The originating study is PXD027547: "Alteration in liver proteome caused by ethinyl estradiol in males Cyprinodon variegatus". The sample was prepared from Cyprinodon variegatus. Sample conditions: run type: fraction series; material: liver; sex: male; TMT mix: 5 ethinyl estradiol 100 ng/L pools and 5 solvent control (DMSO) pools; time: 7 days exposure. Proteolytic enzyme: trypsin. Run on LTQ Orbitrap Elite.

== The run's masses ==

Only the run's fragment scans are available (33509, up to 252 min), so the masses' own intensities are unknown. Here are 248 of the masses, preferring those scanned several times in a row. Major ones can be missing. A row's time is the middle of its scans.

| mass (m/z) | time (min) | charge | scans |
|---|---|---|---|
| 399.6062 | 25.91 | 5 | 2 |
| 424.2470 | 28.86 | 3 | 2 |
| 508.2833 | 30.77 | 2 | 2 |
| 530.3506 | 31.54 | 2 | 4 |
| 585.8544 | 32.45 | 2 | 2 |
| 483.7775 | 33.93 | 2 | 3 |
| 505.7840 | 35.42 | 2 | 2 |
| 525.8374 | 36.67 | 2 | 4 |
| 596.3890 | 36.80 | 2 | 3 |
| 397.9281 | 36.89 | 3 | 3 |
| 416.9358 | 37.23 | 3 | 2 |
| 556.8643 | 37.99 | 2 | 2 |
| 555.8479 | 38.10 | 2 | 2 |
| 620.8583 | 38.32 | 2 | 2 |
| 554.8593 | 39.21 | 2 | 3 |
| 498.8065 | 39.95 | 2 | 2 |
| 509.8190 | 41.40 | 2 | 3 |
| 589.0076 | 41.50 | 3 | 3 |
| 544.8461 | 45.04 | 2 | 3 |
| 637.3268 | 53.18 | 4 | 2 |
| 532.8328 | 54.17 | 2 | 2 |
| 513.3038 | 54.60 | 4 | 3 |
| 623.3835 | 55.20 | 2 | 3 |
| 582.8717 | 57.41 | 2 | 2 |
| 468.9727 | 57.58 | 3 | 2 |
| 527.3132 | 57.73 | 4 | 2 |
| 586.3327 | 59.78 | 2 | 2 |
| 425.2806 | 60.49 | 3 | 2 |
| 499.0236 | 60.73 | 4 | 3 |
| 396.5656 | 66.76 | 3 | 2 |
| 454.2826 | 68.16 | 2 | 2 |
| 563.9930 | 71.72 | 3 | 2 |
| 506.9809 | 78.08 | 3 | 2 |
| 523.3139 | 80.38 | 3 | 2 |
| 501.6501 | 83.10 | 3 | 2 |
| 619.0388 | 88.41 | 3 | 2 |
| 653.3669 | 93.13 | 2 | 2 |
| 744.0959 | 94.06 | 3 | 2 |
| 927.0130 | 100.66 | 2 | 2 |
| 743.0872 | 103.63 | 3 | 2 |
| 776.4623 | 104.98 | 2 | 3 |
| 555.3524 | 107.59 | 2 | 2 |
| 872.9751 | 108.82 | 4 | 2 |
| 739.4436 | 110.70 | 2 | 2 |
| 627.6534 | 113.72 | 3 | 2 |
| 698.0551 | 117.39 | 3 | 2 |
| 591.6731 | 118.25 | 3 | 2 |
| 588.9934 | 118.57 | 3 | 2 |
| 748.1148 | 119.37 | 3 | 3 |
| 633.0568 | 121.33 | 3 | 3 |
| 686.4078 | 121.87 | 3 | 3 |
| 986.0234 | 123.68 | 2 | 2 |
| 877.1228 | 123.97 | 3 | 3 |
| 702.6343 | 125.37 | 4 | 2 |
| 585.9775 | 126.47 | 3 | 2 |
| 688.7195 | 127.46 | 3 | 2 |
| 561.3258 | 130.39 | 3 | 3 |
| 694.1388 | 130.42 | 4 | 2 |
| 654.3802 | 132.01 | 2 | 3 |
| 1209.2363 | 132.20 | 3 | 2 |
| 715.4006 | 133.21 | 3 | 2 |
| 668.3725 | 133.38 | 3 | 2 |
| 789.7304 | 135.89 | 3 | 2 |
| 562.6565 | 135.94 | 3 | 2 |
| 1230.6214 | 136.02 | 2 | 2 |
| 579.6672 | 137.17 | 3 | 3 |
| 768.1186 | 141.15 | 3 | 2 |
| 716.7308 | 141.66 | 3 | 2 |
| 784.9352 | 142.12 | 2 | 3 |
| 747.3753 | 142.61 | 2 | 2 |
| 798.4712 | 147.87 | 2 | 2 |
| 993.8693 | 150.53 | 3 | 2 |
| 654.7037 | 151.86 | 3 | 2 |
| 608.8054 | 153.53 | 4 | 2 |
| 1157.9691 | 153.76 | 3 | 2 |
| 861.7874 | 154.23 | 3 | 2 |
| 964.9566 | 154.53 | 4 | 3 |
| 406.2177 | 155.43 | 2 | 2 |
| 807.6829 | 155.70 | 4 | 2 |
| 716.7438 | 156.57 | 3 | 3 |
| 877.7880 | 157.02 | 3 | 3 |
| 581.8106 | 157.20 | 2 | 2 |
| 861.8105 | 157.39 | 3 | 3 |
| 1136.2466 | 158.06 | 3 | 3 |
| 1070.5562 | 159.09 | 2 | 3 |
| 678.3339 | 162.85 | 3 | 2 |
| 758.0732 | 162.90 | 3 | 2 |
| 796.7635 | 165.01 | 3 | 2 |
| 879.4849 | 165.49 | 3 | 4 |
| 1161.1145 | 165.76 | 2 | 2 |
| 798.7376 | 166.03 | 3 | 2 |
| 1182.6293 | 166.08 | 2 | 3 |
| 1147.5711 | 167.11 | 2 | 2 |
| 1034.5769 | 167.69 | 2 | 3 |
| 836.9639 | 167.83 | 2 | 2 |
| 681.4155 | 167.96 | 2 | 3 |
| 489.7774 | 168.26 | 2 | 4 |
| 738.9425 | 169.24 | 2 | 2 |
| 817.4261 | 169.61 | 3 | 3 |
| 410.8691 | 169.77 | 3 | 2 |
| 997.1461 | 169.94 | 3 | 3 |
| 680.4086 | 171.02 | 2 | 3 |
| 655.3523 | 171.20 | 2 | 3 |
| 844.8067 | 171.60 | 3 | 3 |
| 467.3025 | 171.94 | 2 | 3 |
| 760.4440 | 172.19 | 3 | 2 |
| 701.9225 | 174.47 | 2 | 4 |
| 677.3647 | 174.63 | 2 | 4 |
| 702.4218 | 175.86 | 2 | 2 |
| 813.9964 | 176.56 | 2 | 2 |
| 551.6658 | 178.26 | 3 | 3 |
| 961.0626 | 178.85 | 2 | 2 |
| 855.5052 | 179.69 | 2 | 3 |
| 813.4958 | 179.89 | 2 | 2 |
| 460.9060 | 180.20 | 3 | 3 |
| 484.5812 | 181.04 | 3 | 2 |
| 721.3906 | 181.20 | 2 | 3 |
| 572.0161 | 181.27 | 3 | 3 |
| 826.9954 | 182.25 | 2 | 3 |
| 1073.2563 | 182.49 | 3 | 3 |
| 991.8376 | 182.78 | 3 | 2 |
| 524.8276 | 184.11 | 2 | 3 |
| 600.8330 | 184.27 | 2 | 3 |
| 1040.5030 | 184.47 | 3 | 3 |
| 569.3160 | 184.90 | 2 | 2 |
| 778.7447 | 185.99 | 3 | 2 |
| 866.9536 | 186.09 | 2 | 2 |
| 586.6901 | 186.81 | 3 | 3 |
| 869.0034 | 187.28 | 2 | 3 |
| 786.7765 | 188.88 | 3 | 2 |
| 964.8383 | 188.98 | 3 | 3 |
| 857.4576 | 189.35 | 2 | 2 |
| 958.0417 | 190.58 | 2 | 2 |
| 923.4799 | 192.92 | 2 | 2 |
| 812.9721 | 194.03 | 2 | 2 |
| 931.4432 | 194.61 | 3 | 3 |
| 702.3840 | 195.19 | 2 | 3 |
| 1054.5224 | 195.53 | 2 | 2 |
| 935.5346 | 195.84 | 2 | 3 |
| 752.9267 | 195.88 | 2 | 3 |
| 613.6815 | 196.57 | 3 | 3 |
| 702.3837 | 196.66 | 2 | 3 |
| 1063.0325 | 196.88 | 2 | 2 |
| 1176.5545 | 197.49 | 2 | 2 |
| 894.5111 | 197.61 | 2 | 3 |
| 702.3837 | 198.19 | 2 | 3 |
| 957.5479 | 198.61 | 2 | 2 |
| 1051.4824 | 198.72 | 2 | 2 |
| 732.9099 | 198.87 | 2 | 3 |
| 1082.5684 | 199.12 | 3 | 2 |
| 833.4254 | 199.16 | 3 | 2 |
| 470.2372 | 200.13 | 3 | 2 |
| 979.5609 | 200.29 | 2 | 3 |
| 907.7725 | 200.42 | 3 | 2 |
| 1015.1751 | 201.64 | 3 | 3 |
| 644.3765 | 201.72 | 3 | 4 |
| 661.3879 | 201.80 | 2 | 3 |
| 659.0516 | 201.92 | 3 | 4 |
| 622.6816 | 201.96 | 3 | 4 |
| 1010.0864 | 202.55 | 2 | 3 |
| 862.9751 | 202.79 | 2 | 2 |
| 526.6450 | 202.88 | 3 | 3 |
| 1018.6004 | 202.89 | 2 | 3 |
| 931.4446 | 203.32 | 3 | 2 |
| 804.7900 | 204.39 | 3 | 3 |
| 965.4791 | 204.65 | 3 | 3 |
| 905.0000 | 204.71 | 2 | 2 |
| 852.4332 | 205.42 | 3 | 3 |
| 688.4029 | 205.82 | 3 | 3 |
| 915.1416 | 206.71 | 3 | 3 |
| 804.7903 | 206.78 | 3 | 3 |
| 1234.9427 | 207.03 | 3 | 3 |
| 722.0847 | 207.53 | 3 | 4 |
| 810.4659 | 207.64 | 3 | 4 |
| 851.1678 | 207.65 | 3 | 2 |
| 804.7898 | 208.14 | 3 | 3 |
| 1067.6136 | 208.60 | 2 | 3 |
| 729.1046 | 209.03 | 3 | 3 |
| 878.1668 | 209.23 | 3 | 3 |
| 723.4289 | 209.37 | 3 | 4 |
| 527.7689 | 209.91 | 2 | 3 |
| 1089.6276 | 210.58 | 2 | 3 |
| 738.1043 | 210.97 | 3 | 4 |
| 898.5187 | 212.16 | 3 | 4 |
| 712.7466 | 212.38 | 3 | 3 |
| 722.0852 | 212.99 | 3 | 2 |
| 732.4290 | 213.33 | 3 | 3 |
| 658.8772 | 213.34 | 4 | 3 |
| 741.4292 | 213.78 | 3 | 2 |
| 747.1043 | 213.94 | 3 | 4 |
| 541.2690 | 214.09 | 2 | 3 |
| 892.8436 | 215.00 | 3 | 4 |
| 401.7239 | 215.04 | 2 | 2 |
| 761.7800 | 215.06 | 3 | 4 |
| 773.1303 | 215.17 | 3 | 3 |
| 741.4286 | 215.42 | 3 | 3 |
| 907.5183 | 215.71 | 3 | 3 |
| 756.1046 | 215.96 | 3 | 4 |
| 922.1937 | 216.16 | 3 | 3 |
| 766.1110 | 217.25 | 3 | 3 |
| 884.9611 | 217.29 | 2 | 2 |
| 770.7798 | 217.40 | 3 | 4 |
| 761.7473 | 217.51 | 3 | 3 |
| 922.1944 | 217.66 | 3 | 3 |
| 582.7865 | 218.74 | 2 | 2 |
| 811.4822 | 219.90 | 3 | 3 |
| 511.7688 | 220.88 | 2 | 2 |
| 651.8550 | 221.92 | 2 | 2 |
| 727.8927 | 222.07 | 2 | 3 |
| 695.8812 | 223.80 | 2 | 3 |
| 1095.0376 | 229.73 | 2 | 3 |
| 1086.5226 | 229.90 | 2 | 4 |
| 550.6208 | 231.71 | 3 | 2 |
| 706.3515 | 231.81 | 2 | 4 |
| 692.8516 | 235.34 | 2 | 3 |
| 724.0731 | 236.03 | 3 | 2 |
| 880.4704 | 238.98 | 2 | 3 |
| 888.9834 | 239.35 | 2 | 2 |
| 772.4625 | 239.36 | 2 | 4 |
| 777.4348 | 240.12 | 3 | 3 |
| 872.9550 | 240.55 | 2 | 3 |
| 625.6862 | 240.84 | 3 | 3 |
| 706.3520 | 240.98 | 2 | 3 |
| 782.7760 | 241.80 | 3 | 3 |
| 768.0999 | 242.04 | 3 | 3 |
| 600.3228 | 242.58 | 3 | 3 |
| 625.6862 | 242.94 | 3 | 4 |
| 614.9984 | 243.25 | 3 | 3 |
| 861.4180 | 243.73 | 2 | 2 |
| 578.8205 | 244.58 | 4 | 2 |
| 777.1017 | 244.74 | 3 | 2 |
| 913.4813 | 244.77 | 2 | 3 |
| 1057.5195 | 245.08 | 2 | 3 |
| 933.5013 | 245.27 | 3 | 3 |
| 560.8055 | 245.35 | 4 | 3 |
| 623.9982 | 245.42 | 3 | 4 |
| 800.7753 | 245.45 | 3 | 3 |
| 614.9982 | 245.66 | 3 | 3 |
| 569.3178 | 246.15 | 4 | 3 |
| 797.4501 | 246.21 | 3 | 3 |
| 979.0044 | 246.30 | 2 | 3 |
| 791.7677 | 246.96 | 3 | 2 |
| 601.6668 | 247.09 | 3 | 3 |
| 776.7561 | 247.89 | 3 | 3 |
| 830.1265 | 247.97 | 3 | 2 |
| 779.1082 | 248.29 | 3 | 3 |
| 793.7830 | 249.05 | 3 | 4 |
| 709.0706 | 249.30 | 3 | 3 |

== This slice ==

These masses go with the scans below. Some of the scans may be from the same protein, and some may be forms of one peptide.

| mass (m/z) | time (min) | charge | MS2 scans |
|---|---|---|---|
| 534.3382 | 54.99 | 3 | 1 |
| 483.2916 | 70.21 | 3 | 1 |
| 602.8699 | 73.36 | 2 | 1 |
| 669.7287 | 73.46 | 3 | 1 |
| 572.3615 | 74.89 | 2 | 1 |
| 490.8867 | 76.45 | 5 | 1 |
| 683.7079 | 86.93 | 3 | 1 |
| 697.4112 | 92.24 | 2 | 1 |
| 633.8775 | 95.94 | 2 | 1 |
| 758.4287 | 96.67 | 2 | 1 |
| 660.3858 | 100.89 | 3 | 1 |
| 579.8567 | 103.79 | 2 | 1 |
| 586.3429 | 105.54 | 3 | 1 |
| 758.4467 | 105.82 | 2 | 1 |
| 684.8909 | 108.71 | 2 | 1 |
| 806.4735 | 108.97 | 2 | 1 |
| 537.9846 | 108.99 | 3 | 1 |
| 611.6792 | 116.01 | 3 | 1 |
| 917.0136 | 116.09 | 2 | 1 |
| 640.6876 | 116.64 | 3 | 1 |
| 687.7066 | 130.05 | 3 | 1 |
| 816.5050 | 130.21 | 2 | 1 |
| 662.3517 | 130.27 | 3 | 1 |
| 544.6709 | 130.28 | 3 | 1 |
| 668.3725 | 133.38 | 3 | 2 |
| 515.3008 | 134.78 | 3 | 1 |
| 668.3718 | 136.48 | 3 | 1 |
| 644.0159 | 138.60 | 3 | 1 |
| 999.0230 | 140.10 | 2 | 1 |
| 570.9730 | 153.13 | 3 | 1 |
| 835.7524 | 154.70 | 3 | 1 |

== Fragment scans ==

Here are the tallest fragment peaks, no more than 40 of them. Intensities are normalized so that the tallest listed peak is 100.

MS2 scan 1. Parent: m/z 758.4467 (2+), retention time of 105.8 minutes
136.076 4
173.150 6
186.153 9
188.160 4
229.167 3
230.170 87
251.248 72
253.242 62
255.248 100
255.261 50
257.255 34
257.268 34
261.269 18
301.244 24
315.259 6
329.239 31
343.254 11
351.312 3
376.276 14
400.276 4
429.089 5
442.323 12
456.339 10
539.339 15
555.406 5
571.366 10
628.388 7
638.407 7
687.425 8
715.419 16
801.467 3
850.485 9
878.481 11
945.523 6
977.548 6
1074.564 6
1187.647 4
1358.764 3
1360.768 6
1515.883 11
Candidate: (+229.16)-VIEGSYVYK(+229.16) (confidence 0.99)
Source protein: Rab GDP dissociation inhibitor (A0A3Q2CAZ5)
Peak assignments:
230.170 → intact tag
329.239 → b1
301.244 → a1
715.419 → b5
539.339 → y2
376.276 → y1
442.323 → b2
1515.883 → parent
878.481 → b6
571.366 → b3
850.485 → a6
687.425 → a5
628.388 → b4
638.407 → y3
1074.564 → y7
977.548 → b7
945.523 → y6
1187.647 → y8
136.076 → imm. Y
801.467 → y4

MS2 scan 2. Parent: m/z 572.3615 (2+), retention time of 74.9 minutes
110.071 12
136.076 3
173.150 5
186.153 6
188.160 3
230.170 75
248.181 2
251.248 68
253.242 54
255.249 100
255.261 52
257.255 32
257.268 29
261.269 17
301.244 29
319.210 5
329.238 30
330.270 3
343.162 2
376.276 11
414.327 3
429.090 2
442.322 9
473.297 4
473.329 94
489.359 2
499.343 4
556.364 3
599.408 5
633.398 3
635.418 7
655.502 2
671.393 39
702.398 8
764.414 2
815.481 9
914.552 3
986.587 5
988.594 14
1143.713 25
Candidate: (+229.16)-VIGGDPK(+229.16) (confidence 0.99)
Source protein: WD repeat domain 1 (A0A3Q2DVI0)
Peak assignments:
473.329 → y2
230.170 → intact tag
671.393 → b5
329.238 → b1
301.244 → a1
1143.713 → parent
376.276 → y1
442.322 → b2
815.481 → y6
702.398 → y5
499.343 → b3
414.327 → a2
556.364 → b4
343.162 → int. IGGD

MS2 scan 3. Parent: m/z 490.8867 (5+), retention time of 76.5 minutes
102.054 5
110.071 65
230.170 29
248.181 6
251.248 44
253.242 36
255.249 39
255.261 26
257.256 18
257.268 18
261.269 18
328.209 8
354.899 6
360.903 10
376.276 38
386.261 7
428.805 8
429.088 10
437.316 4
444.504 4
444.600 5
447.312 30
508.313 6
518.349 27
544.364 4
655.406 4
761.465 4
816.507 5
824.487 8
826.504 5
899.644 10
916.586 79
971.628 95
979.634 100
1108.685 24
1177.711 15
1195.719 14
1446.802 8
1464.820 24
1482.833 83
Candidate: (+229.16)-GVLK(+229.16)DHSATDLAEHAAK(+229.16) (confidence 0.99)
Source protein: Acetyl-CoA acyltransferase 2 (A0A3Q2ECR0)
Peak assignments:
971.628 → b5
1482.833 → b10
110.071 → imm. H
376.276 → y1
447.312 → y2
230.170 → intact tag
518.349 → y3
1464.820 → b10-H2O
1108.685 → b6
1177.711 → b7-H2O
1195.719 → b7
428.805 → b4 2+
328.209 → y4 2+
386.261 → b2
102.054 → imm. E
655.406 → y4

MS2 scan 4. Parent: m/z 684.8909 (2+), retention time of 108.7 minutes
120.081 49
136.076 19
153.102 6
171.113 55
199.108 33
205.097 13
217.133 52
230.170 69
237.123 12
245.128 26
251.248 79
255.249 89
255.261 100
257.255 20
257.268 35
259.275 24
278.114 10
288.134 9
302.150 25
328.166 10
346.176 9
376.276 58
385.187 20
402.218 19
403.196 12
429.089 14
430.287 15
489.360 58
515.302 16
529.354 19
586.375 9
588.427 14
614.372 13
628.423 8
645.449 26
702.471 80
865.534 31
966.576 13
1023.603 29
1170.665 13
Candidate: TPFGTYGGVLK(+229.16) (confidence 0.99)
Source protein: Acetyl-CoA acyltransferase 2 (A0A3Q2ECR0)
Peak assignments:
702.471 → y5
230.170 → intact tag
376.276 → y1
489.360 → y2
171.113 → a2
217.133 → int. PF-CO
120.081 → imm. F
199.108 → b2
865.534 → y6
1023.603 → y8
645.449 → y4
245.128 → int. PF
302.150 → int. PFG
385.187 → b4-H2O
136.076 → imm. Y
588.427 → y3
966.576 → y7
1170.665 → y9
205.097 → int. FG
403.196 → b4
278.114 → int. YGG
328.166 → b3-H2O
346.176 → b3
628.423 → y4-NH3

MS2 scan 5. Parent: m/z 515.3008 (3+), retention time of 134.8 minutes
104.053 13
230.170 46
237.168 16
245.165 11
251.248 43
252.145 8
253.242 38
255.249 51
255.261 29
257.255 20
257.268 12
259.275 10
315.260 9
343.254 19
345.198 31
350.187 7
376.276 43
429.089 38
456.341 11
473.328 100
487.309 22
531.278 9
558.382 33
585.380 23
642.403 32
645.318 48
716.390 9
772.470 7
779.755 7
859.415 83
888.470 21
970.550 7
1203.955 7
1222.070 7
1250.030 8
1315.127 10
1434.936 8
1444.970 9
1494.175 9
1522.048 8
Candidate: (+229.16)-DWNVDLVPK(+229.16) (confidence 0.99)
Source protein: Rab GDP dissociation inhibitor (A0A3Q2CAZ5)
Peak assignments:
473.328 → y2
859.415 → b5
645.318 → b3
230.170 → intact tag
376.276 → y1
345.198 → b1
237.168 → y2 2+
531.278 → b2

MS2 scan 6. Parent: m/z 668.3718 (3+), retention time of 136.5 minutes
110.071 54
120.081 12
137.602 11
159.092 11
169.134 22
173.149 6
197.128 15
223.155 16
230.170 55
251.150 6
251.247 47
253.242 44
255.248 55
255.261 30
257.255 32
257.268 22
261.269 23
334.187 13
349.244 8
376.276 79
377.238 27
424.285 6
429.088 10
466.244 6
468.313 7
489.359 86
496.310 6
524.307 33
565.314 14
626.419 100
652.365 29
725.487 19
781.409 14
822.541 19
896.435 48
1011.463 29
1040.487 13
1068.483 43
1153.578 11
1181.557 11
Candidate: (+229.16)-FFQEDN(+0.98)GLPVHIK(+229.16) (confidence 0.99)
Source protein: Cytochrome c oxidase subunit 7A1, mitochondrial (A0A3Q2FM07)
Peak assignments:
626.419 → y3
489.359 → y2
376.276 → y1
230.170 → intact tag
110.071 → imm. H
896.435 → b5
1068.483 → b7
524.307 → b2
652.365 → b3
1011.463 → b6
377.238 → b1
169.134 → int. PV-CO
822.541 → y5
725.487 → y4
223.155 → int. HI-CO
197.128 → int. PV
781.409 → b4
334.187 → int. PVH
1040.487 → a7
120.081 → imm. F
1153.578 → a8
1181.557 → b8
349.244 → a1
468.313 → y6 2+
251.150 → int. HI
496.310 → a2

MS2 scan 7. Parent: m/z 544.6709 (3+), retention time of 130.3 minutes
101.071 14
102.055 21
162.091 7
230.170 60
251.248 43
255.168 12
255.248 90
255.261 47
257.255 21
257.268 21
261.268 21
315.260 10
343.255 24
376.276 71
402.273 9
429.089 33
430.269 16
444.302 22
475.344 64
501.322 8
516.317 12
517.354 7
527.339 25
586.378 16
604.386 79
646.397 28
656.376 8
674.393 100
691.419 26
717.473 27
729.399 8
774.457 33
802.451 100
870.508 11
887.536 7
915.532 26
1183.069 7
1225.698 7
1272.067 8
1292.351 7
Candidate: (+229.16)-LTTEQLLEVK(+229.16) (confidence 0.99)
Source protein: hexokinase (A0A3Q2CRP7)
Peak assignments:
802.451 → b5
674.393 → b4
604.386 → y3
376.276 → y1
475.344 → y2
230.170 → intact tag
774.457 → a5
646.397 → a4
717.473 → y4
915.532 → b6
527.339 → b3-H2O
343.255 → b1
444.302 → b2
102.055 → imm. E
586.378 → y3-H2O
101.071 → imm. Q
315.260 → a1
656.376 → b4-H2O
517.354 → a3
887.536 → a6

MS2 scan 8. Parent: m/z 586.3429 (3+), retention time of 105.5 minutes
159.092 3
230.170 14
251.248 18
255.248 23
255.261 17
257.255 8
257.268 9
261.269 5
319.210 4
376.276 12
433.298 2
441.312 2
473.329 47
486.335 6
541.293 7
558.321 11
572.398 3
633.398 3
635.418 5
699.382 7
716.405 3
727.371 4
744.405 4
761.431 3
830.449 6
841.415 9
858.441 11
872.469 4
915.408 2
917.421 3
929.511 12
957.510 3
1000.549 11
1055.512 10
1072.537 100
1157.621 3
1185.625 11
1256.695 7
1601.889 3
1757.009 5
Relative to scan 5, this peptide measures about 213.13 Da heavier. The peaks in common include that scan's y1 and y2. Moved by the same mass: that scan's b1 to 558.321 (b3 here), b2 to 744.405 (b4 here), b3 to 858.441 (b5 here), b5 to 1072.537 (b7 here).
Candidate: (+229.16)-GRDWNVDLVPK(+229.16) (confidence 0.99)
Source protein: Rab GDP dissociation inhibitor (A0A3Q2CAZ5)
Peak assignments:
1072.537 → b7
473.329 → y2
230.170 → intact tag
376.276 → y1
929.511 → a6
558.321 → b3
1185.625 → b8
858.441 → b5
1055.512 → b7-NH3
841.415 → b5-NH3
541.293 → b3-NH3
830.449 → a5
1757.009 → parent
727.371 → b4-NH3
744.405 → b4
572.398 → y3
716.405 → a4
159.092 → imm. W
957.510 → b6
1157.621 → a8

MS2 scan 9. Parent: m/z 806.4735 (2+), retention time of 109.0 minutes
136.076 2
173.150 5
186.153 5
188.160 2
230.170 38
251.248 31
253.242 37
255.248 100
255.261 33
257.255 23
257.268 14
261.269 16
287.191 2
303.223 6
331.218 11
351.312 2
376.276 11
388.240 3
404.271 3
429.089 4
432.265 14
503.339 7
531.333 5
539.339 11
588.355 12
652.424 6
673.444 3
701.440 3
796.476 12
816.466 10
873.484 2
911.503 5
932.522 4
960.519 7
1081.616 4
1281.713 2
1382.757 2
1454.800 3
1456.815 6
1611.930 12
Candidate: (+229.16)-TTVGIDGSLYK(+229.16) (confidence 0.99)
Source protein: hexokinase (A0A3Q2CRP7)
Peak assignments:
230.170 → intact tag
432.265 → b2
1611.930 → parent
588.355 → b4
796.476 → y5
376.276 → y1
539.339 → y2
331.218 → b1
816.466 → b6
960.519 → b8
503.339 → a3
303.223 → a1
652.424 → y3
911.503 → y6
531.333 → b3
1081.616 → y8
932.522 → a8
701.440 → b5
673.444 → a5
404.271 → a2
873.484 → b7
136.076 → imm. Y

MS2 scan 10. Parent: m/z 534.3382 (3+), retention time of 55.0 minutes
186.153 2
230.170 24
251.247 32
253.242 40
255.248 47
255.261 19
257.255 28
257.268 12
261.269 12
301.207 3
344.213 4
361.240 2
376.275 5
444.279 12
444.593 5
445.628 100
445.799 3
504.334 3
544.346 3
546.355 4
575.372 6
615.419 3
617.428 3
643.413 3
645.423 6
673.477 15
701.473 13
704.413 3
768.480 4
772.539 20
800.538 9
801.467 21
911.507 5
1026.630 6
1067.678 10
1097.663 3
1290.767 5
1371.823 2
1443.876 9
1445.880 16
Candidate: (+229.16)-NK(+229.16)VPEAQK(+229.16) (confidence 0.99)
Source protein: Cytochrome c oxidase subunit 7A1, mitochondrial (A0A3Q2FM07)
Peak assignments:
230.170 → intact tag
801.467 → y5
772.539 → a3
673.477 → a2
701.473 → b2
800.538 → b3
1026.630 → b5
575.372 → y3
376.275 → y1
344.213 → b1
1097.663 → b6
504.334 → y2
704.413 → y4

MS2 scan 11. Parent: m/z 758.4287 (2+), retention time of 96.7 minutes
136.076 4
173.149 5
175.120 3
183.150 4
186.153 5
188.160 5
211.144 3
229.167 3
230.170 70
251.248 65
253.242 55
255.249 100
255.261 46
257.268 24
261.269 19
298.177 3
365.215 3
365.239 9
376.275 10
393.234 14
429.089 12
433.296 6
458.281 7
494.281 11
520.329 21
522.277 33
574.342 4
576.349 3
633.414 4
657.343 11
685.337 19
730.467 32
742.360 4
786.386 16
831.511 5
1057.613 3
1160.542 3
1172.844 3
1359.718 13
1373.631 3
Candidate: (+229.16)-YEYTPISGK(+229.16) (confidence 0.99)
Source protein: WD repeat domain 1 (A0A3Q2DVI0)
Peak assignments:
230.170 → intact tag
522.277 → b2
730.467 → y5
520.329 → y3
685.337 → b3
786.386 → b4
393.234 → b1
657.343 → a3
494.281 → a2
376.275 → y1
365.239 → a1
433.296 → y2
831.511 → y6
136.076 → imm. Y
633.414 → y4
298.177 → int. PIS

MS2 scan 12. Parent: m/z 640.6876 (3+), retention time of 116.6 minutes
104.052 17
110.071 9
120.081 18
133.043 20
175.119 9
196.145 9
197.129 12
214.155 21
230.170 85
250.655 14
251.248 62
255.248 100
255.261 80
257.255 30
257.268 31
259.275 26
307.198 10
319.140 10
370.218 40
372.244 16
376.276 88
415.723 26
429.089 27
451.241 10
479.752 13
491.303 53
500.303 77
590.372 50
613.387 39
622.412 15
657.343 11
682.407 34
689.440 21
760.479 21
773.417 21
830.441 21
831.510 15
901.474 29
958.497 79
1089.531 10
Candidate: (+229.16)-AAQIC(+57.02)GAGMAAVVDK(+229.16) (confidence 0.50) or (+229.16)-AAQLC(+57.02)GAGMAAVVDK(+229.16) (confidence 0.50)
These differ only by I and L, which have the same mass.
Source protein: hexokinase (A0A3Q2CRP7)
Peak assignments (first sequence):
376.276 → y1
230.170 → intact tag
958.497 → b8
500.303 → b3
491.303 → y2
590.372 → y3
613.387 → b4
901.474 → b7
773.417 → b5
760.479 → y5
830.441 → b6
689.440 → y4
133.043 → imm. C(cam)
104.052 → imm. M
372.244 → b2
831.510 → y6
1089.531 → b9

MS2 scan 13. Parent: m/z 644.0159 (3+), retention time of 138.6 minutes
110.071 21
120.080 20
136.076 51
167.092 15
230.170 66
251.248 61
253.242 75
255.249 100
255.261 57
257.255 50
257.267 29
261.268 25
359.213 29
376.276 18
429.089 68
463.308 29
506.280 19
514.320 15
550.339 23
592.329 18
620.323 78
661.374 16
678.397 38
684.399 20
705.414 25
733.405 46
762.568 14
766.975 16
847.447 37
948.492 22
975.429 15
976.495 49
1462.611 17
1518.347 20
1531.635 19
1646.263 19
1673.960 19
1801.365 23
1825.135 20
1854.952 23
Candidate: (+229.16)-EFNLNELYQSSK(+229.16) (confidence 0.99)
Source protein: Thioredoxin-related transmembrane protein 2b (A0A3Q2CBJ6)
Peak assignments:
620.323 → b3
230.170 → intact tag
136.076 → imm. Y
976.495 → b6
733.405 → b4
678.397 → y4
847.447 → b5
359.213 → b1
463.308 → y2
705.414 → a4
550.339 → y3
948.492 → a6
120.080 → imm. F
506.280 → b2
592.329 → a3
376.276 → y1
661.374 → y4-NH3

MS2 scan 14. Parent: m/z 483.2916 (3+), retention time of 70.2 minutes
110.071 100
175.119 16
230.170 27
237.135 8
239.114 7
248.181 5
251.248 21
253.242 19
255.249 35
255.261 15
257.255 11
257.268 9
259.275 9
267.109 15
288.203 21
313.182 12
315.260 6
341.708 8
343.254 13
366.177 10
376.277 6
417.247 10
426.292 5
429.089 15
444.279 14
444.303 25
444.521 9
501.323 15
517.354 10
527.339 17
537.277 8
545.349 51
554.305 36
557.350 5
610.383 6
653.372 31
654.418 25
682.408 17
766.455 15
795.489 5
Candidate: (+229.16)-ITTHLVHELR (confidence 0.99)
Source protein: Acetyl-CoA acyltransferase 2 (A0A3Q2ECR0)
Peak assignments:
110.071 → imm. H
545.349 → b3
554.305 → y4
653.372 → y5
230.170 → intact tag
654.418 → a4
444.303 → b2
288.203 → y2
527.339 → b3-H2O
682.408 → b4
175.119 → y1
766.455 → y6
267.109 → int. HE
343.254 → b1
517.354 → a3
417.247 → y3
366.177 → int. VHE
537.277 → y4-NH3
341.708 → b4 2+
237.135 → int. VH
239.114 → int. TH
315.260 → a1
795.489 → b5
426.292 → b2-H2O

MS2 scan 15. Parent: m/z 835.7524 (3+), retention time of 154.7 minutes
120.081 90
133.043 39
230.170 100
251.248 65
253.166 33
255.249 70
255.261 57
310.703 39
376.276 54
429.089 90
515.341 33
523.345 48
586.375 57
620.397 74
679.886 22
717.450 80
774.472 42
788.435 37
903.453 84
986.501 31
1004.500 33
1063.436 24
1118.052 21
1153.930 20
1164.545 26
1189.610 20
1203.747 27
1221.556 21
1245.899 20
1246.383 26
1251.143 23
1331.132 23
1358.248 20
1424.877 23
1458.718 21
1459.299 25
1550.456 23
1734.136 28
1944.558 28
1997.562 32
Candidate: (+229.16)-LATASDDTC(+57.02)GSFFEGPPFK(+229.16) (confidence 0.99)
Source protein: WD repeat domain 1 (A0A3Q2DVI0)
Peak assignments:
230.170 → intact tag
120.081 → imm. F
903.453 → b7
717.450 → y4
620.397 → y3
586.375 → b4
376.276 → y1
523.345 → y2
774.472 → y5
133.043 → imm. C(cam)
310.703 → y3 2+
788.435 → b6
1004.500 → b8
515.341 → b3
986.501 → b8-H2O
1164.545 → b9
1221.556 → b10

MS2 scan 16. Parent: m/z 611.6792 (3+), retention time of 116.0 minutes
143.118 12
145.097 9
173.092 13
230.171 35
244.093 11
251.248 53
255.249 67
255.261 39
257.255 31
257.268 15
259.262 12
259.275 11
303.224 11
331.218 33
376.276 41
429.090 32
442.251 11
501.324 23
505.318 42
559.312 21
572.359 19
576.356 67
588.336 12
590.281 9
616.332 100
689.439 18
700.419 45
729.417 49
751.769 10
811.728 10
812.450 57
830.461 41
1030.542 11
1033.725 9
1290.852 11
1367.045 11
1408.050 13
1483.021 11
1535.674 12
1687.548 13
Candidate: (+229.16)-TPMGITAENLAEK(+229.16) (confidence 0.99)
Source protein: Acetyl-CoA acyltransferase 2 (A0A3Q2ECR0)
Peak assignments:
616.332 → b4
576.356 → y3
812.450 → b6-H2O
729.417 → b5
505.318 → y2
830.461 → b6
376.276 → y1
230.171 → intact tag
331.218 → b1
559.312 → b3
689.439 → y4
173.092 → int. TA
588.336 → a4
1030.542 → b8
303.224 → a1
244.093 → int. EN
145.097 → int. TA-CO

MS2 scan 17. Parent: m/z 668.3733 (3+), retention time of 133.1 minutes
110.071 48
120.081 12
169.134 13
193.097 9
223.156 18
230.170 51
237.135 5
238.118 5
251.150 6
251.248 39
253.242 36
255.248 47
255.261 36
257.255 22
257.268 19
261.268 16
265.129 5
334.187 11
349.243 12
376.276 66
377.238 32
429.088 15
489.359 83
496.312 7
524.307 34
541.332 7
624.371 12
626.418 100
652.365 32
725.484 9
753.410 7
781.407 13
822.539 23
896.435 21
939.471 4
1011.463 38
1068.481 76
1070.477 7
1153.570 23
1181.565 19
Same precursor as scan 6, but 3 min earlier. Shared peaks include that scan's b6, b7, b8, y1, y2, y3, y4 and y5.
Candidate: (+229.16)-FFQEDN(+0.98)GLPVHIK(+229.16) (confidence 0.99)
Source protein: Cytochrome c oxidase subunit 7A1, mitochondrial (A0A3Q2FM07)
Peak assignments:
626.418 → y3
489.359 → y2
1068.481 → b7
376.276 → y1
230.170 → intact tag
110.071 → imm. H
1011.463 → b6
524.307 → b2
377.238 → b1
652.365 → b3
1153.570 → a8
822.539 → y5
896.435 → b5
1181.565 → b8
223.156 → int. HI-CO
781.407 → b4
624.371 → a3
120.081 → imm. F
349.243 → a1
334.187 → int. PVH
725.484 → y4
496.312 → a2
753.410 → a4
251.150 → int. HI
237.135 → int. VH

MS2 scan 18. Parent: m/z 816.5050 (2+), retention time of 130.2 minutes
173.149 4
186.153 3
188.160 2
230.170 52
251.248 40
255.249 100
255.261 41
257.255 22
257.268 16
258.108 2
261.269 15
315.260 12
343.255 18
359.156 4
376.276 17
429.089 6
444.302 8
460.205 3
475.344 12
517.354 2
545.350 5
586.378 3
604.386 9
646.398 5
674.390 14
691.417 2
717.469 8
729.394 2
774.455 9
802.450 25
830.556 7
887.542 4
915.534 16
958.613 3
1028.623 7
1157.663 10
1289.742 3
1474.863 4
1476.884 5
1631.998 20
The same neutral mass as scan 7, in a different charge state and at about the same time. The peaks in common include that scan's b2, b4, b5, b6, y1, y2, y3 and y4.
Candidate: (+229.16)-LTTEQLLEVK(+229.16) (confidence 0.99)
Source protein: hexokinase (A0A3Q2CRP7)
Peak assignments:
230.170 → intact tag
802.450 → b5
1631.998 → parent
343.255 → b1
376.276 → y1
915.534 → b6
674.390 → b4
475.344 → y2
315.260 → a1
1157.663 → b8
604.386 → y3
774.455 → a5
444.302 → b2
717.469 → y4
830.556 → y5
1028.623 → b7
646.398 → a4
545.350 → b3
887.542 → a6
359.156 → int. TEQ
1289.742 → y9
958.613 → y6
586.378 → y3-H2O
460.205 → int. TTEQ
517.354 → a3

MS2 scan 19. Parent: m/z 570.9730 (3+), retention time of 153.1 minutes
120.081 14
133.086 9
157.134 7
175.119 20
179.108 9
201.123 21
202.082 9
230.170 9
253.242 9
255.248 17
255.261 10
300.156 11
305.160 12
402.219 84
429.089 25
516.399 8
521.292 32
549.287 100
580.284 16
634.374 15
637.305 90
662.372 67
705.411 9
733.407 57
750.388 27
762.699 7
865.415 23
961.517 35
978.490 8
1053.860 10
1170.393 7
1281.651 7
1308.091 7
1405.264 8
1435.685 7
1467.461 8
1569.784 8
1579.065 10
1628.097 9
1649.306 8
Candidate: (+229.16)-GDFIALDLGGSNFR (confidence 0.99)
Source protein: hexokinase (A0A3Q2CRP7)
Peak assignments:
549.287 → b3
637.305 → y6
402.219 → b2
662.372 → b4
733.407 → b5
961.517 → b7
521.292 → a3
750.388 → y7
865.415 → y8
175.119 → y1
580.284 → y5
634.374 → a4
120.081 → imm. F
305.160 → y2-NH3
300.156 → int. ALD
230.170 → intact tag
202.082 → int. SN
705.411 → a5

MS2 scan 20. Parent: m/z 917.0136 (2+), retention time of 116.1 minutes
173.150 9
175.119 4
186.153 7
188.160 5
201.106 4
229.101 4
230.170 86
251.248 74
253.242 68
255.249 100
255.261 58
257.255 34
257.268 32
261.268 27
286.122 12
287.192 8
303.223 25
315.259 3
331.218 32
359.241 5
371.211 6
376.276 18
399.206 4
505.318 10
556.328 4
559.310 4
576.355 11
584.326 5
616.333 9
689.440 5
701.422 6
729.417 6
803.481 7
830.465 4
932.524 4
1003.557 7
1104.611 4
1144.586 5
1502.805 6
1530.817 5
Same neutral mass as scan 16, in a different charge state and at about the same time. The peaks in common include that scan's b3, b4, b5, b6, y1, y2, y3 and y4.
Candidate: (+229.16)-TPMGITAENLAEK(+229.16) (confidence 0.99)
Source protein: Acetyl-CoA acyltransferase 2 (A0A3Q2ECR0)
Peak assignments:
230.170 → intact tag
331.218 → b1
303.223 → a1
376.276 → y1
286.122 → int. PMG
576.355 → y3
505.318 → y2
616.333 → b4
1003.557 → y7
803.481 → y5
1502.805 → y12
729.417 → b5
701.422 → a5
689.440 → y4
1144.586 → b9
559.310 → b3
932.524 → y6
1104.611 → y8
830.465 → b6
399.206 → int. PMGI

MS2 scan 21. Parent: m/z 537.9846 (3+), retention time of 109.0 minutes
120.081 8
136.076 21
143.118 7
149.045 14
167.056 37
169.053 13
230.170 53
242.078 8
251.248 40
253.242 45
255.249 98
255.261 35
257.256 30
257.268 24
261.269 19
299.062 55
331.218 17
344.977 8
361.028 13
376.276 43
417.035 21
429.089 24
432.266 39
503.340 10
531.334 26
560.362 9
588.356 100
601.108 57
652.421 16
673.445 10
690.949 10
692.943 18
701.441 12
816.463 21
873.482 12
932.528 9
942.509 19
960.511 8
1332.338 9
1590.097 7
Same neutral mass as scan 9, at another charge and at about the same time. The peaks in common include scan 9's b3, b4, b5, b6, b7, b8, y1 and y3.
Candidate: (+229.16)-TTVGIDGSLYK(+229.16) (confidence 0.99)
Source protein: hexokinase (A0A3Q2CRP7)
Peak assignments:
588.356 → b4
230.170 → intact tag
376.276 → y1
432.266 → b2
531.334 → b3
816.463 → b6
136.076 → imm. Y
942.509 → b8-H2O
331.218 → b1
652.421 → y3
873.482 → b7
701.441 → b5
673.445 → a5
503.340 → a3
932.528 → a8
560.362 → a4
960.511 → b8

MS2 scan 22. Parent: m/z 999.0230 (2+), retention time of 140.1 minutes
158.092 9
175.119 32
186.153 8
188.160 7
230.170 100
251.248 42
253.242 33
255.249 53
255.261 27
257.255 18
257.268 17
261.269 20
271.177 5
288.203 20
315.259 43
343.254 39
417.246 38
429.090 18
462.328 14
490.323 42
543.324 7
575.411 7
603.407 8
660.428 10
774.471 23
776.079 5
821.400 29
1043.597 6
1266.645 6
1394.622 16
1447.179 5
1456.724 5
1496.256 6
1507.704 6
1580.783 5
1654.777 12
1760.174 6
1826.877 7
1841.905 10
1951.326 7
Candidate: (+229.16)-IFIGNLSSDTTSDELR (confidence 0.99)
Source protein: RNA binding motif protein 4.1 (A0A3Q2EG00)
Peak assignments:
230.170 → intact tag
315.259 → a1
490.323 → b2
343.254 → b1
417.246 → y3
175.119 → y1
821.400 → y7
774.471 → b5
288.203 → y2
462.328 → a2
660.428 → b4
158.092 → y1-NH3
603.407 → b3
575.411 → a3
271.177 → y2-NH3

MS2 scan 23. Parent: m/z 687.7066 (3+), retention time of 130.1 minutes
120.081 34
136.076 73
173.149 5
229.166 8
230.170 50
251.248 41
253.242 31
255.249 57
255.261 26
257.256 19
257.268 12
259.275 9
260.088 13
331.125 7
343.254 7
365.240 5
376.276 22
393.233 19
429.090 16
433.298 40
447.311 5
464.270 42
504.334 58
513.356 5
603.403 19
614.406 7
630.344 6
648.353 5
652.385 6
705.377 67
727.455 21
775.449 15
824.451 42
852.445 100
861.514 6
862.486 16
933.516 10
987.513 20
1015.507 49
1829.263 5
Candidate: (+229.16)-YAPSGFYIASGDVAGK(+229.16) (confidence 0.99)
Source protein: WD repeat domain 1 (A0A3Q2DVI0)
Peak assignments:
852.445 → b6
136.076 → imm. Y
705.377 → b5
504.334 → y3
230.170 → intact tag
1015.507 → b7
464.270 → b2
824.451 → a6
433.298 → y2
120.081 → imm. F
376.276 → y1
987.513 → a7
603.403 → y4
393.233 → b1
862.486 → y7
775.449 → y6
260.088 → int. SGD
933.516 → y8
331.125 → int. ASGD
630.344 → b4-H2O
648.353 → b4
365.240 → a1

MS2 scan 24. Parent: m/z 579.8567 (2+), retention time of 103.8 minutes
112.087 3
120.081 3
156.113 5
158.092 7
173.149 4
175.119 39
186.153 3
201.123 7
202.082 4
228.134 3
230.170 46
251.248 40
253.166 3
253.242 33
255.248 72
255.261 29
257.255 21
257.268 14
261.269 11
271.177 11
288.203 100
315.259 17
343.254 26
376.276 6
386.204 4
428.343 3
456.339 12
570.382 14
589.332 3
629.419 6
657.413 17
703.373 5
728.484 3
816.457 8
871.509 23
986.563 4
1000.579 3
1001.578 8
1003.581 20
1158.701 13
Candidate: (+229.16)-LINSVDIR (confidence 0.99)
Source protein: WD repeat domain 1 (A0A3Q2DVI0)
Peak assignments:
288.203 → y2
230.170 → intact tag
175.119 → y1
343.254 → b1
871.509 → b6
657.413 → b4
315.259 → a1
570.382 → b3
1158.701 → parent
456.339 → b2
271.177 → y2-NH3
816.457 → y7
158.092 → y1-NH3
629.419 → a4
703.373 → y6
386.204 → y3-NH3
202.082 → int. NS
112.087 → imm. R-NH3
428.343 → a2
228.134 → int. IN
589.332 → y5

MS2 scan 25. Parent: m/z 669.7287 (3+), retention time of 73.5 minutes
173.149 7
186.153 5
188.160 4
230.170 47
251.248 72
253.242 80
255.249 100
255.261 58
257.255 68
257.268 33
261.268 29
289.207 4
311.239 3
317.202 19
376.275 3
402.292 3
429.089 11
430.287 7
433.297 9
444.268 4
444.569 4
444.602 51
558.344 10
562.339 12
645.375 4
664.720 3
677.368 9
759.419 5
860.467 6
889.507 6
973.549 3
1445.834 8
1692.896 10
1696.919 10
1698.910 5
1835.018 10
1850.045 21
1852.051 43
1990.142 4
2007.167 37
Candidate: (+229.16)-SIQSNTLK(+229.16)DEGK(+229.16) (confidence 0.90)
Source protein: WD repeat domain 1 (A0A3Q2DVI0)
Peak assignments:
230.170 → intact tag
2007.167 → parent
317.202 → b1
562.339 → y3
558.344 → b3
433.297 → y2
677.368 → y4
1445.834 → b9
430.287 → b2
860.467 → b6
759.419 → b5
289.207 → a1
645.375 → b4
402.292 → a2
376.275 → y1
973.549 → b7

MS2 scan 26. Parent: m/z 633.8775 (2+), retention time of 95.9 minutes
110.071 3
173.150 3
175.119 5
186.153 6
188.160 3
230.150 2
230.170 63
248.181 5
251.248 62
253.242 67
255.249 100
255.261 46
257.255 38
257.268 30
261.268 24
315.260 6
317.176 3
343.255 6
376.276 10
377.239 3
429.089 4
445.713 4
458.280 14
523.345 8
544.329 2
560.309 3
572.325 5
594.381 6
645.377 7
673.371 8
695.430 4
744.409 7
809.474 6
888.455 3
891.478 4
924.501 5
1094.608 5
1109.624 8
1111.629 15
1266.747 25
Candidate: (+229.16)-LDNTAFK(+229.16) (confidence 0.90)
Source protein: RNA binding motif protein 4.1 (A0A3Q2EG00)
Peak assignments:
230.170 → intact tag
1266.747 → parent
458.280 → b2
376.276 → y1
523.345 → y2
673.371 → b4
744.409 → b5
645.377 → a4
594.381 → y3
809.474 → y5
343.255 → b1
315.260 → a1
924.501 → y6
572.325 → b3
695.430 → y4
891.478 → b6
544.329 → a3

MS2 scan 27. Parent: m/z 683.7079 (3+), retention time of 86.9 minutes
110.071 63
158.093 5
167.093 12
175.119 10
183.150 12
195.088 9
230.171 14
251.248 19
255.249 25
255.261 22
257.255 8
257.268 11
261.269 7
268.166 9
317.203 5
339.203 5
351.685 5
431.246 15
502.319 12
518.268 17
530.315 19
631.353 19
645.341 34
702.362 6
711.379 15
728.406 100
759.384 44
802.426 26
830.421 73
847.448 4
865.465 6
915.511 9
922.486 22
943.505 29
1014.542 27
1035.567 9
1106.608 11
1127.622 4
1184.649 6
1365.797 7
Candidate: (+229.16)-SNVN(+0.98)GGAIAIGHPLGASGAR (confidence 0.99)
Source protein: Acetyl-CoA acyltransferase 2 (A0A3Q2ECR0)
Peak assignments:
728.406 → y8
830.421 → b7
110.071 → imm. H
759.384 → b6
645.341 → b4
943.505 → b8
1014.542 → b9
802.426 → a7
922.486 → y10
631.353 → y7
530.315 → b3
518.268 → y6
431.246 → b2
711.379 → y8-NH3
230.171 → intact tag
167.093 → int. GH-CO
502.319 → a3
1106.608 → y12
175.119 → y1
195.088 → int. GH
268.166 → int. PLG
1035.567 → y11
915.511 → a8
865.465 → y9
702.362 → b5
1184.649 → b11
339.203 → int. PLGA
158.093 → y1-NH3
317.203 → b1
1127.622 → b10
847.448 → y9-H2O

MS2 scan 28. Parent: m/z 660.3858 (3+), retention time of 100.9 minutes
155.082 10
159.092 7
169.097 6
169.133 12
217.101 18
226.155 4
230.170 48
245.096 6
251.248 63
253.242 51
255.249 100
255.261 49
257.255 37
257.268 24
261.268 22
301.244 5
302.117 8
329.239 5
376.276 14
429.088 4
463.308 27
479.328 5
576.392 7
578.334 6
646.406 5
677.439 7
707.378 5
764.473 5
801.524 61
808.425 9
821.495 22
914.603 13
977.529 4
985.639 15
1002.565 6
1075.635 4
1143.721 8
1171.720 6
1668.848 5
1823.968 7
Candidate: (+229.16)-VK(+229.16)DIAWTEDSK(+229.16) (confidence 0.99)
Source protein: WD repeat domain 1 (A0A3Q2DVI0)
Peak assignments:
801.524 → b3
230.170 → intact tag
463.308 → y2
985.639 → b5
376.276 → y1
914.603 → b4
808.425 → y5
159.092 → imm. W
1171.720 → b6
578.334 → y3
329.239 → b1
301.244 → a1
707.378 → y4

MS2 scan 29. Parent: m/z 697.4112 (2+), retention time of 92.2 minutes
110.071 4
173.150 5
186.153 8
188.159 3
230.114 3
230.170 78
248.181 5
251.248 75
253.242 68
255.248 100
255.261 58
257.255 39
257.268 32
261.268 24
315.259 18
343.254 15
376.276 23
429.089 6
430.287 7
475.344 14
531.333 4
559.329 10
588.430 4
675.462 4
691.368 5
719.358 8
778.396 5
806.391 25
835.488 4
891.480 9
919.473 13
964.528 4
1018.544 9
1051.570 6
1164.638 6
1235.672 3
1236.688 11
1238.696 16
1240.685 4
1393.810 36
Candidate: (+229.16)-ISEC(+57.02)SIVK(+229.16) (confidence 0.99)
Source protein: RNA binding motif protein 4.1 (A0A3Q2EG00)
Peak assignments:
230.170 → intact tag
1393.810 → parent
806.391 → b5
376.276 → y1
315.259 → a1
343.254 → b1
475.344 → y2
919.473 → b6
559.329 → b3
1018.544 → b7
891.480 → a6
719.358 → b4
430.287 → b2
1051.570 → y7
691.368 → a4
778.396 → a5
835.488 → y5
675.462 → y4
531.333 → a3
588.430 → y3
964.528 → y6

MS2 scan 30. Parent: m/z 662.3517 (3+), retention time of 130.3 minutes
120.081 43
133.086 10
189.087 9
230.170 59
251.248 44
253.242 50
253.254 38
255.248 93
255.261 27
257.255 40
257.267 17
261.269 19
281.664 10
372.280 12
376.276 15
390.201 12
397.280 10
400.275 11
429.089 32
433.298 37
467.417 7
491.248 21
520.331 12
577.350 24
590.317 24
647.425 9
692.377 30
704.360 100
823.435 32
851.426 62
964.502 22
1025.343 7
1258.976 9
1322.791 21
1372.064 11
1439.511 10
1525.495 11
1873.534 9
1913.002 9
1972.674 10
Candidate: (+229.16)-C(+57.02)TVNFLLSEDGSGK(+229.16) (confidence 0.99)
Source protein: hexokinase (A0A3Q2CRP7)
Peak assignments:
704.360 → b4
851.426 → b5
230.170 → intact tag
120.081 → imm. F
433.298 → y2
823.435 → a5
692.377 → y5
577.350 → y4
590.317 → b3
491.248 → b2
376.276 → y1
390.201 → b1
520.331 → y3

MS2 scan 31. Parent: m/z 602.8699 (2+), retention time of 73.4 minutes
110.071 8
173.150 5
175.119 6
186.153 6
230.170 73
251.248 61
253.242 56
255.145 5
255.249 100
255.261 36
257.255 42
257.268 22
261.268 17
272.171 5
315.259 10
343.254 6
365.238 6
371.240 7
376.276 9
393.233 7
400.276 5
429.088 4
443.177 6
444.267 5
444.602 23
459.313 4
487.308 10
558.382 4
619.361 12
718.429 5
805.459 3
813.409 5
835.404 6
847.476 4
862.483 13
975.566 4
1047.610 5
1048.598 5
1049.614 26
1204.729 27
Candidate: (+229.16)-IGSVGGEK(+229.16) (confidence 0.90)
Source protein: WD repeat domain 1 (A0A3Q2DVI0)
Peak assignments:
230.170 → intact tag
1204.729 → parent
862.483 → y7
619.361 → y4
315.259 → a1
487.308 → b3
376.276 → y1
343.254 → b1
718.429 → y5
400.276 → b2
459.313 → a3
805.459 → y6

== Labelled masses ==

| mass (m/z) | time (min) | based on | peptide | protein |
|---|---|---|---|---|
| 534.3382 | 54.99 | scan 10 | (+229.16)-NK(+229.16)VPEAQK(+229.16) | Cytochrome c oxidase subunit 7A1, mitochondrial (A0A3Q2FM07) |
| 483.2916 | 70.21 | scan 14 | (+229.16)-ITTHLVHELR | Acetyl-CoA acyltransferase 2 (A0A3Q2ECR0) |
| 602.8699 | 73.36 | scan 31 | (+229.16)-IGSVGGEK(+229.16) | WD repeat domain 1 (A0A3Q2DVI0) |
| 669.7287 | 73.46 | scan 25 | (+229.16)-SIQSNTLK(+229.16)DEGK(+229.16) | WD repeat domain 1 (A0A3Q2DVI0) |
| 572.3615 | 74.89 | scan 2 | (+229.16)-VIGGDPK(+229.16) | WD repeat domain 1 (A0A3Q2DVI0) |
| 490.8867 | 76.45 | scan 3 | (+229.16)-GVLK(+229.16)DHSATDLAEHAAK(+229.16) | Acetyl-CoA acyltransferase 2 (A0A3Q2ECR0) |
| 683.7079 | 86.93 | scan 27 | (+229.16)-SNVN(+0.98)GGAIAIGHPLGASGAR | Acetyl-CoA acyltransferase 2 (A0A3Q2ECR0) |
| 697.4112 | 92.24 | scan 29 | (+229.16)-ISEC(+57.02)SIVK(+229.16) | RNA binding motif protein 4.1 (A0A3Q2EG00) |
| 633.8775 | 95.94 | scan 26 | (+229.16)-LDNTAFK(+229.16) | RNA binding motif protein 4.1 (A0A3Q2EG00) |
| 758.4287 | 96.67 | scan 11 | (+229.16)-YEYTPISGK(+229.16) | WD repeat domain 1 (A0A3Q2DVI0) |
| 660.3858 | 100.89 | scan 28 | (+229.16)-VK(+229.16)DIAWTEDSK(+229.16) | WD repeat domain 1 (A0A3Q2DVI0) |
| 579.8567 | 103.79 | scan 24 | (+229.16)-LINSVDIR | WD repeat domain 1 (A0A3Q2DVI0) |
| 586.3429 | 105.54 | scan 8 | (+229.16)-GRDWNVDLVPK(+229.16) | Rab GDP dissociation inhibitor (A0A3Q2CAZ5) |
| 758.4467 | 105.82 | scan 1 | (+229.16)-VIEGSYVYK(+229.16) | Rab GDP dissociation inhibitor (A0A3Q2CAZ5) |
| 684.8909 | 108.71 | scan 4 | TPFGTYGGVLK(+229.16) | Acetyl-CoA acyltransferase 2 (A0A3Q2ECR0) |
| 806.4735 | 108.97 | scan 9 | (+229.16)-TTVGIDGSLYK(+229.16) | hexokinase (A0A3Q2CRP7) |
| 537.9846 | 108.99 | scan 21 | (+229.16)-TTVGIDGSLYK(+229.16) | hexokinase (A0A3Q2CRP7) |
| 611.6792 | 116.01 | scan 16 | (+229.16)-TPMGITAENLAEK(+229.16) | Acetyl-CoA acyltransferase 2 (A0A3Q2ECR0) |
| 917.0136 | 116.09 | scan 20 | (+229.16)-TPMGITAENLAEK(+229.16) | Acetyl-CoA acyltransferase 2 (A0A3Q2ECR0) |
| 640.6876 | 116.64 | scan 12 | (+229.16)-AAQIC(+57.02)GAGMAAVVDK(+229.16) (I or L uncertain) | hexokinase (A0A3Q2CRP7) |
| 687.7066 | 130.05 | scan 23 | (+229.16)-YAPSGFYIASGDVAGK(+229.16) | WD repeat domain 1 (A0A3Q2DVI0) |
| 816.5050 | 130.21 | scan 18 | (+229.16)-LTTEQLLEVK(+229.16) | hexokinase (A0A3Q2CRP7) |
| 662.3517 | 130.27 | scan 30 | (+229.16)-C(+57.02)TVNFLLSEDGSGK(+229.16) | hexokinase (A0A3Q2CRP7) |
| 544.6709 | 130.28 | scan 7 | (+229.16)-LTTEQLLEVK(+229.16) | hexokinase (A0A3Q2CRP7) |
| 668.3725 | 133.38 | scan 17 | (+229.16)-FFQEDN(+0.98)GLPVHIK(+229.16) | Cytochrome c oxidase subunit 7A1, mitochondrial (A0A3Q2FM07) |
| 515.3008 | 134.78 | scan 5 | (+229.16)-DWNVDLVPK(+229.16) | Rab GDP dissociation inhibitor (A0A3Q2CAZ5) |
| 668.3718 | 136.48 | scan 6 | (+229.16)-FFQEDN(+0.98)GLPVHIK(+229.16) | Cytochrome c oxidase subunit 7A1, mitochondrial (A0A3Q2FM07) |
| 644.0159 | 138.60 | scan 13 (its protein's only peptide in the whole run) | (+229.16)-EFNLNELYQSSK(+229.16) | Thioredoxin-related transmembrane protein 2b (A0A3Q2CBJ6) (rests on one peptide) |
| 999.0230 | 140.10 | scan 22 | (+229.16)-IFIGNLSSDTTSDELR | RNA binding motif protein 4.1 (A0A3Q2EG00) |
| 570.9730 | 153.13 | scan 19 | (+229.16)-GDFIALDLGGSNFR | hexokinase (A0A3Q2CRP7) |
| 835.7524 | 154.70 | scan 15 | (+229.16)-LATASDDTC(+57.02)GSFFEGPPFK(+229.16) | WD repeat domain 1 (A0A3Q2DVI0) |

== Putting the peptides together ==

- Scans 1, 5 and 8: 3 peptides of Rab GDP dissociation inhibitor (A0A3Q2CAZ5). These scans cover residues 69-79 and 104-112 of its 263 residues.
- Scans 2, 11, 15, 23, 24, 25, 28 and 31: 8 peptides of WD repeat domain 1 (A0A3Q2DVI0). These scans cover residues 22-28, 66-81, 96-115, 148-155, 162-180, 224-231 and 472-483 of its 605 residues.
- Scans 3, 4, 14, 16, 20 and 27: 5 peptides of Acetyl-CoA acyltransferase 2 (A0A3Q2ECR0). These scans cover residues 15-38, 159-171 and 342-371 of its 397 residues.
- Scans 6, 10 and 17: 2 peptides of Cytochrome c oxidase subunit 7A1, mitochondrial (A0A3Q2FM07). These scans cover residues 24-44 of its 81 residues.
- Scans 7, 9, 12, 18, 19, 21 and 30: 5 peptides of hexokinase (A0A3Q2CRP7). These scans cover residues 78-91, 408-418, 479-488, 830-844 and 886-899 of its 918 residues.
- Scans 22, 26 and 29: 3 peptides of RNA binding motif protein 4.1 (A0A3Q2EG00). These scans cover residues 4-19, 28-35 and 129-135 of its 417 residues.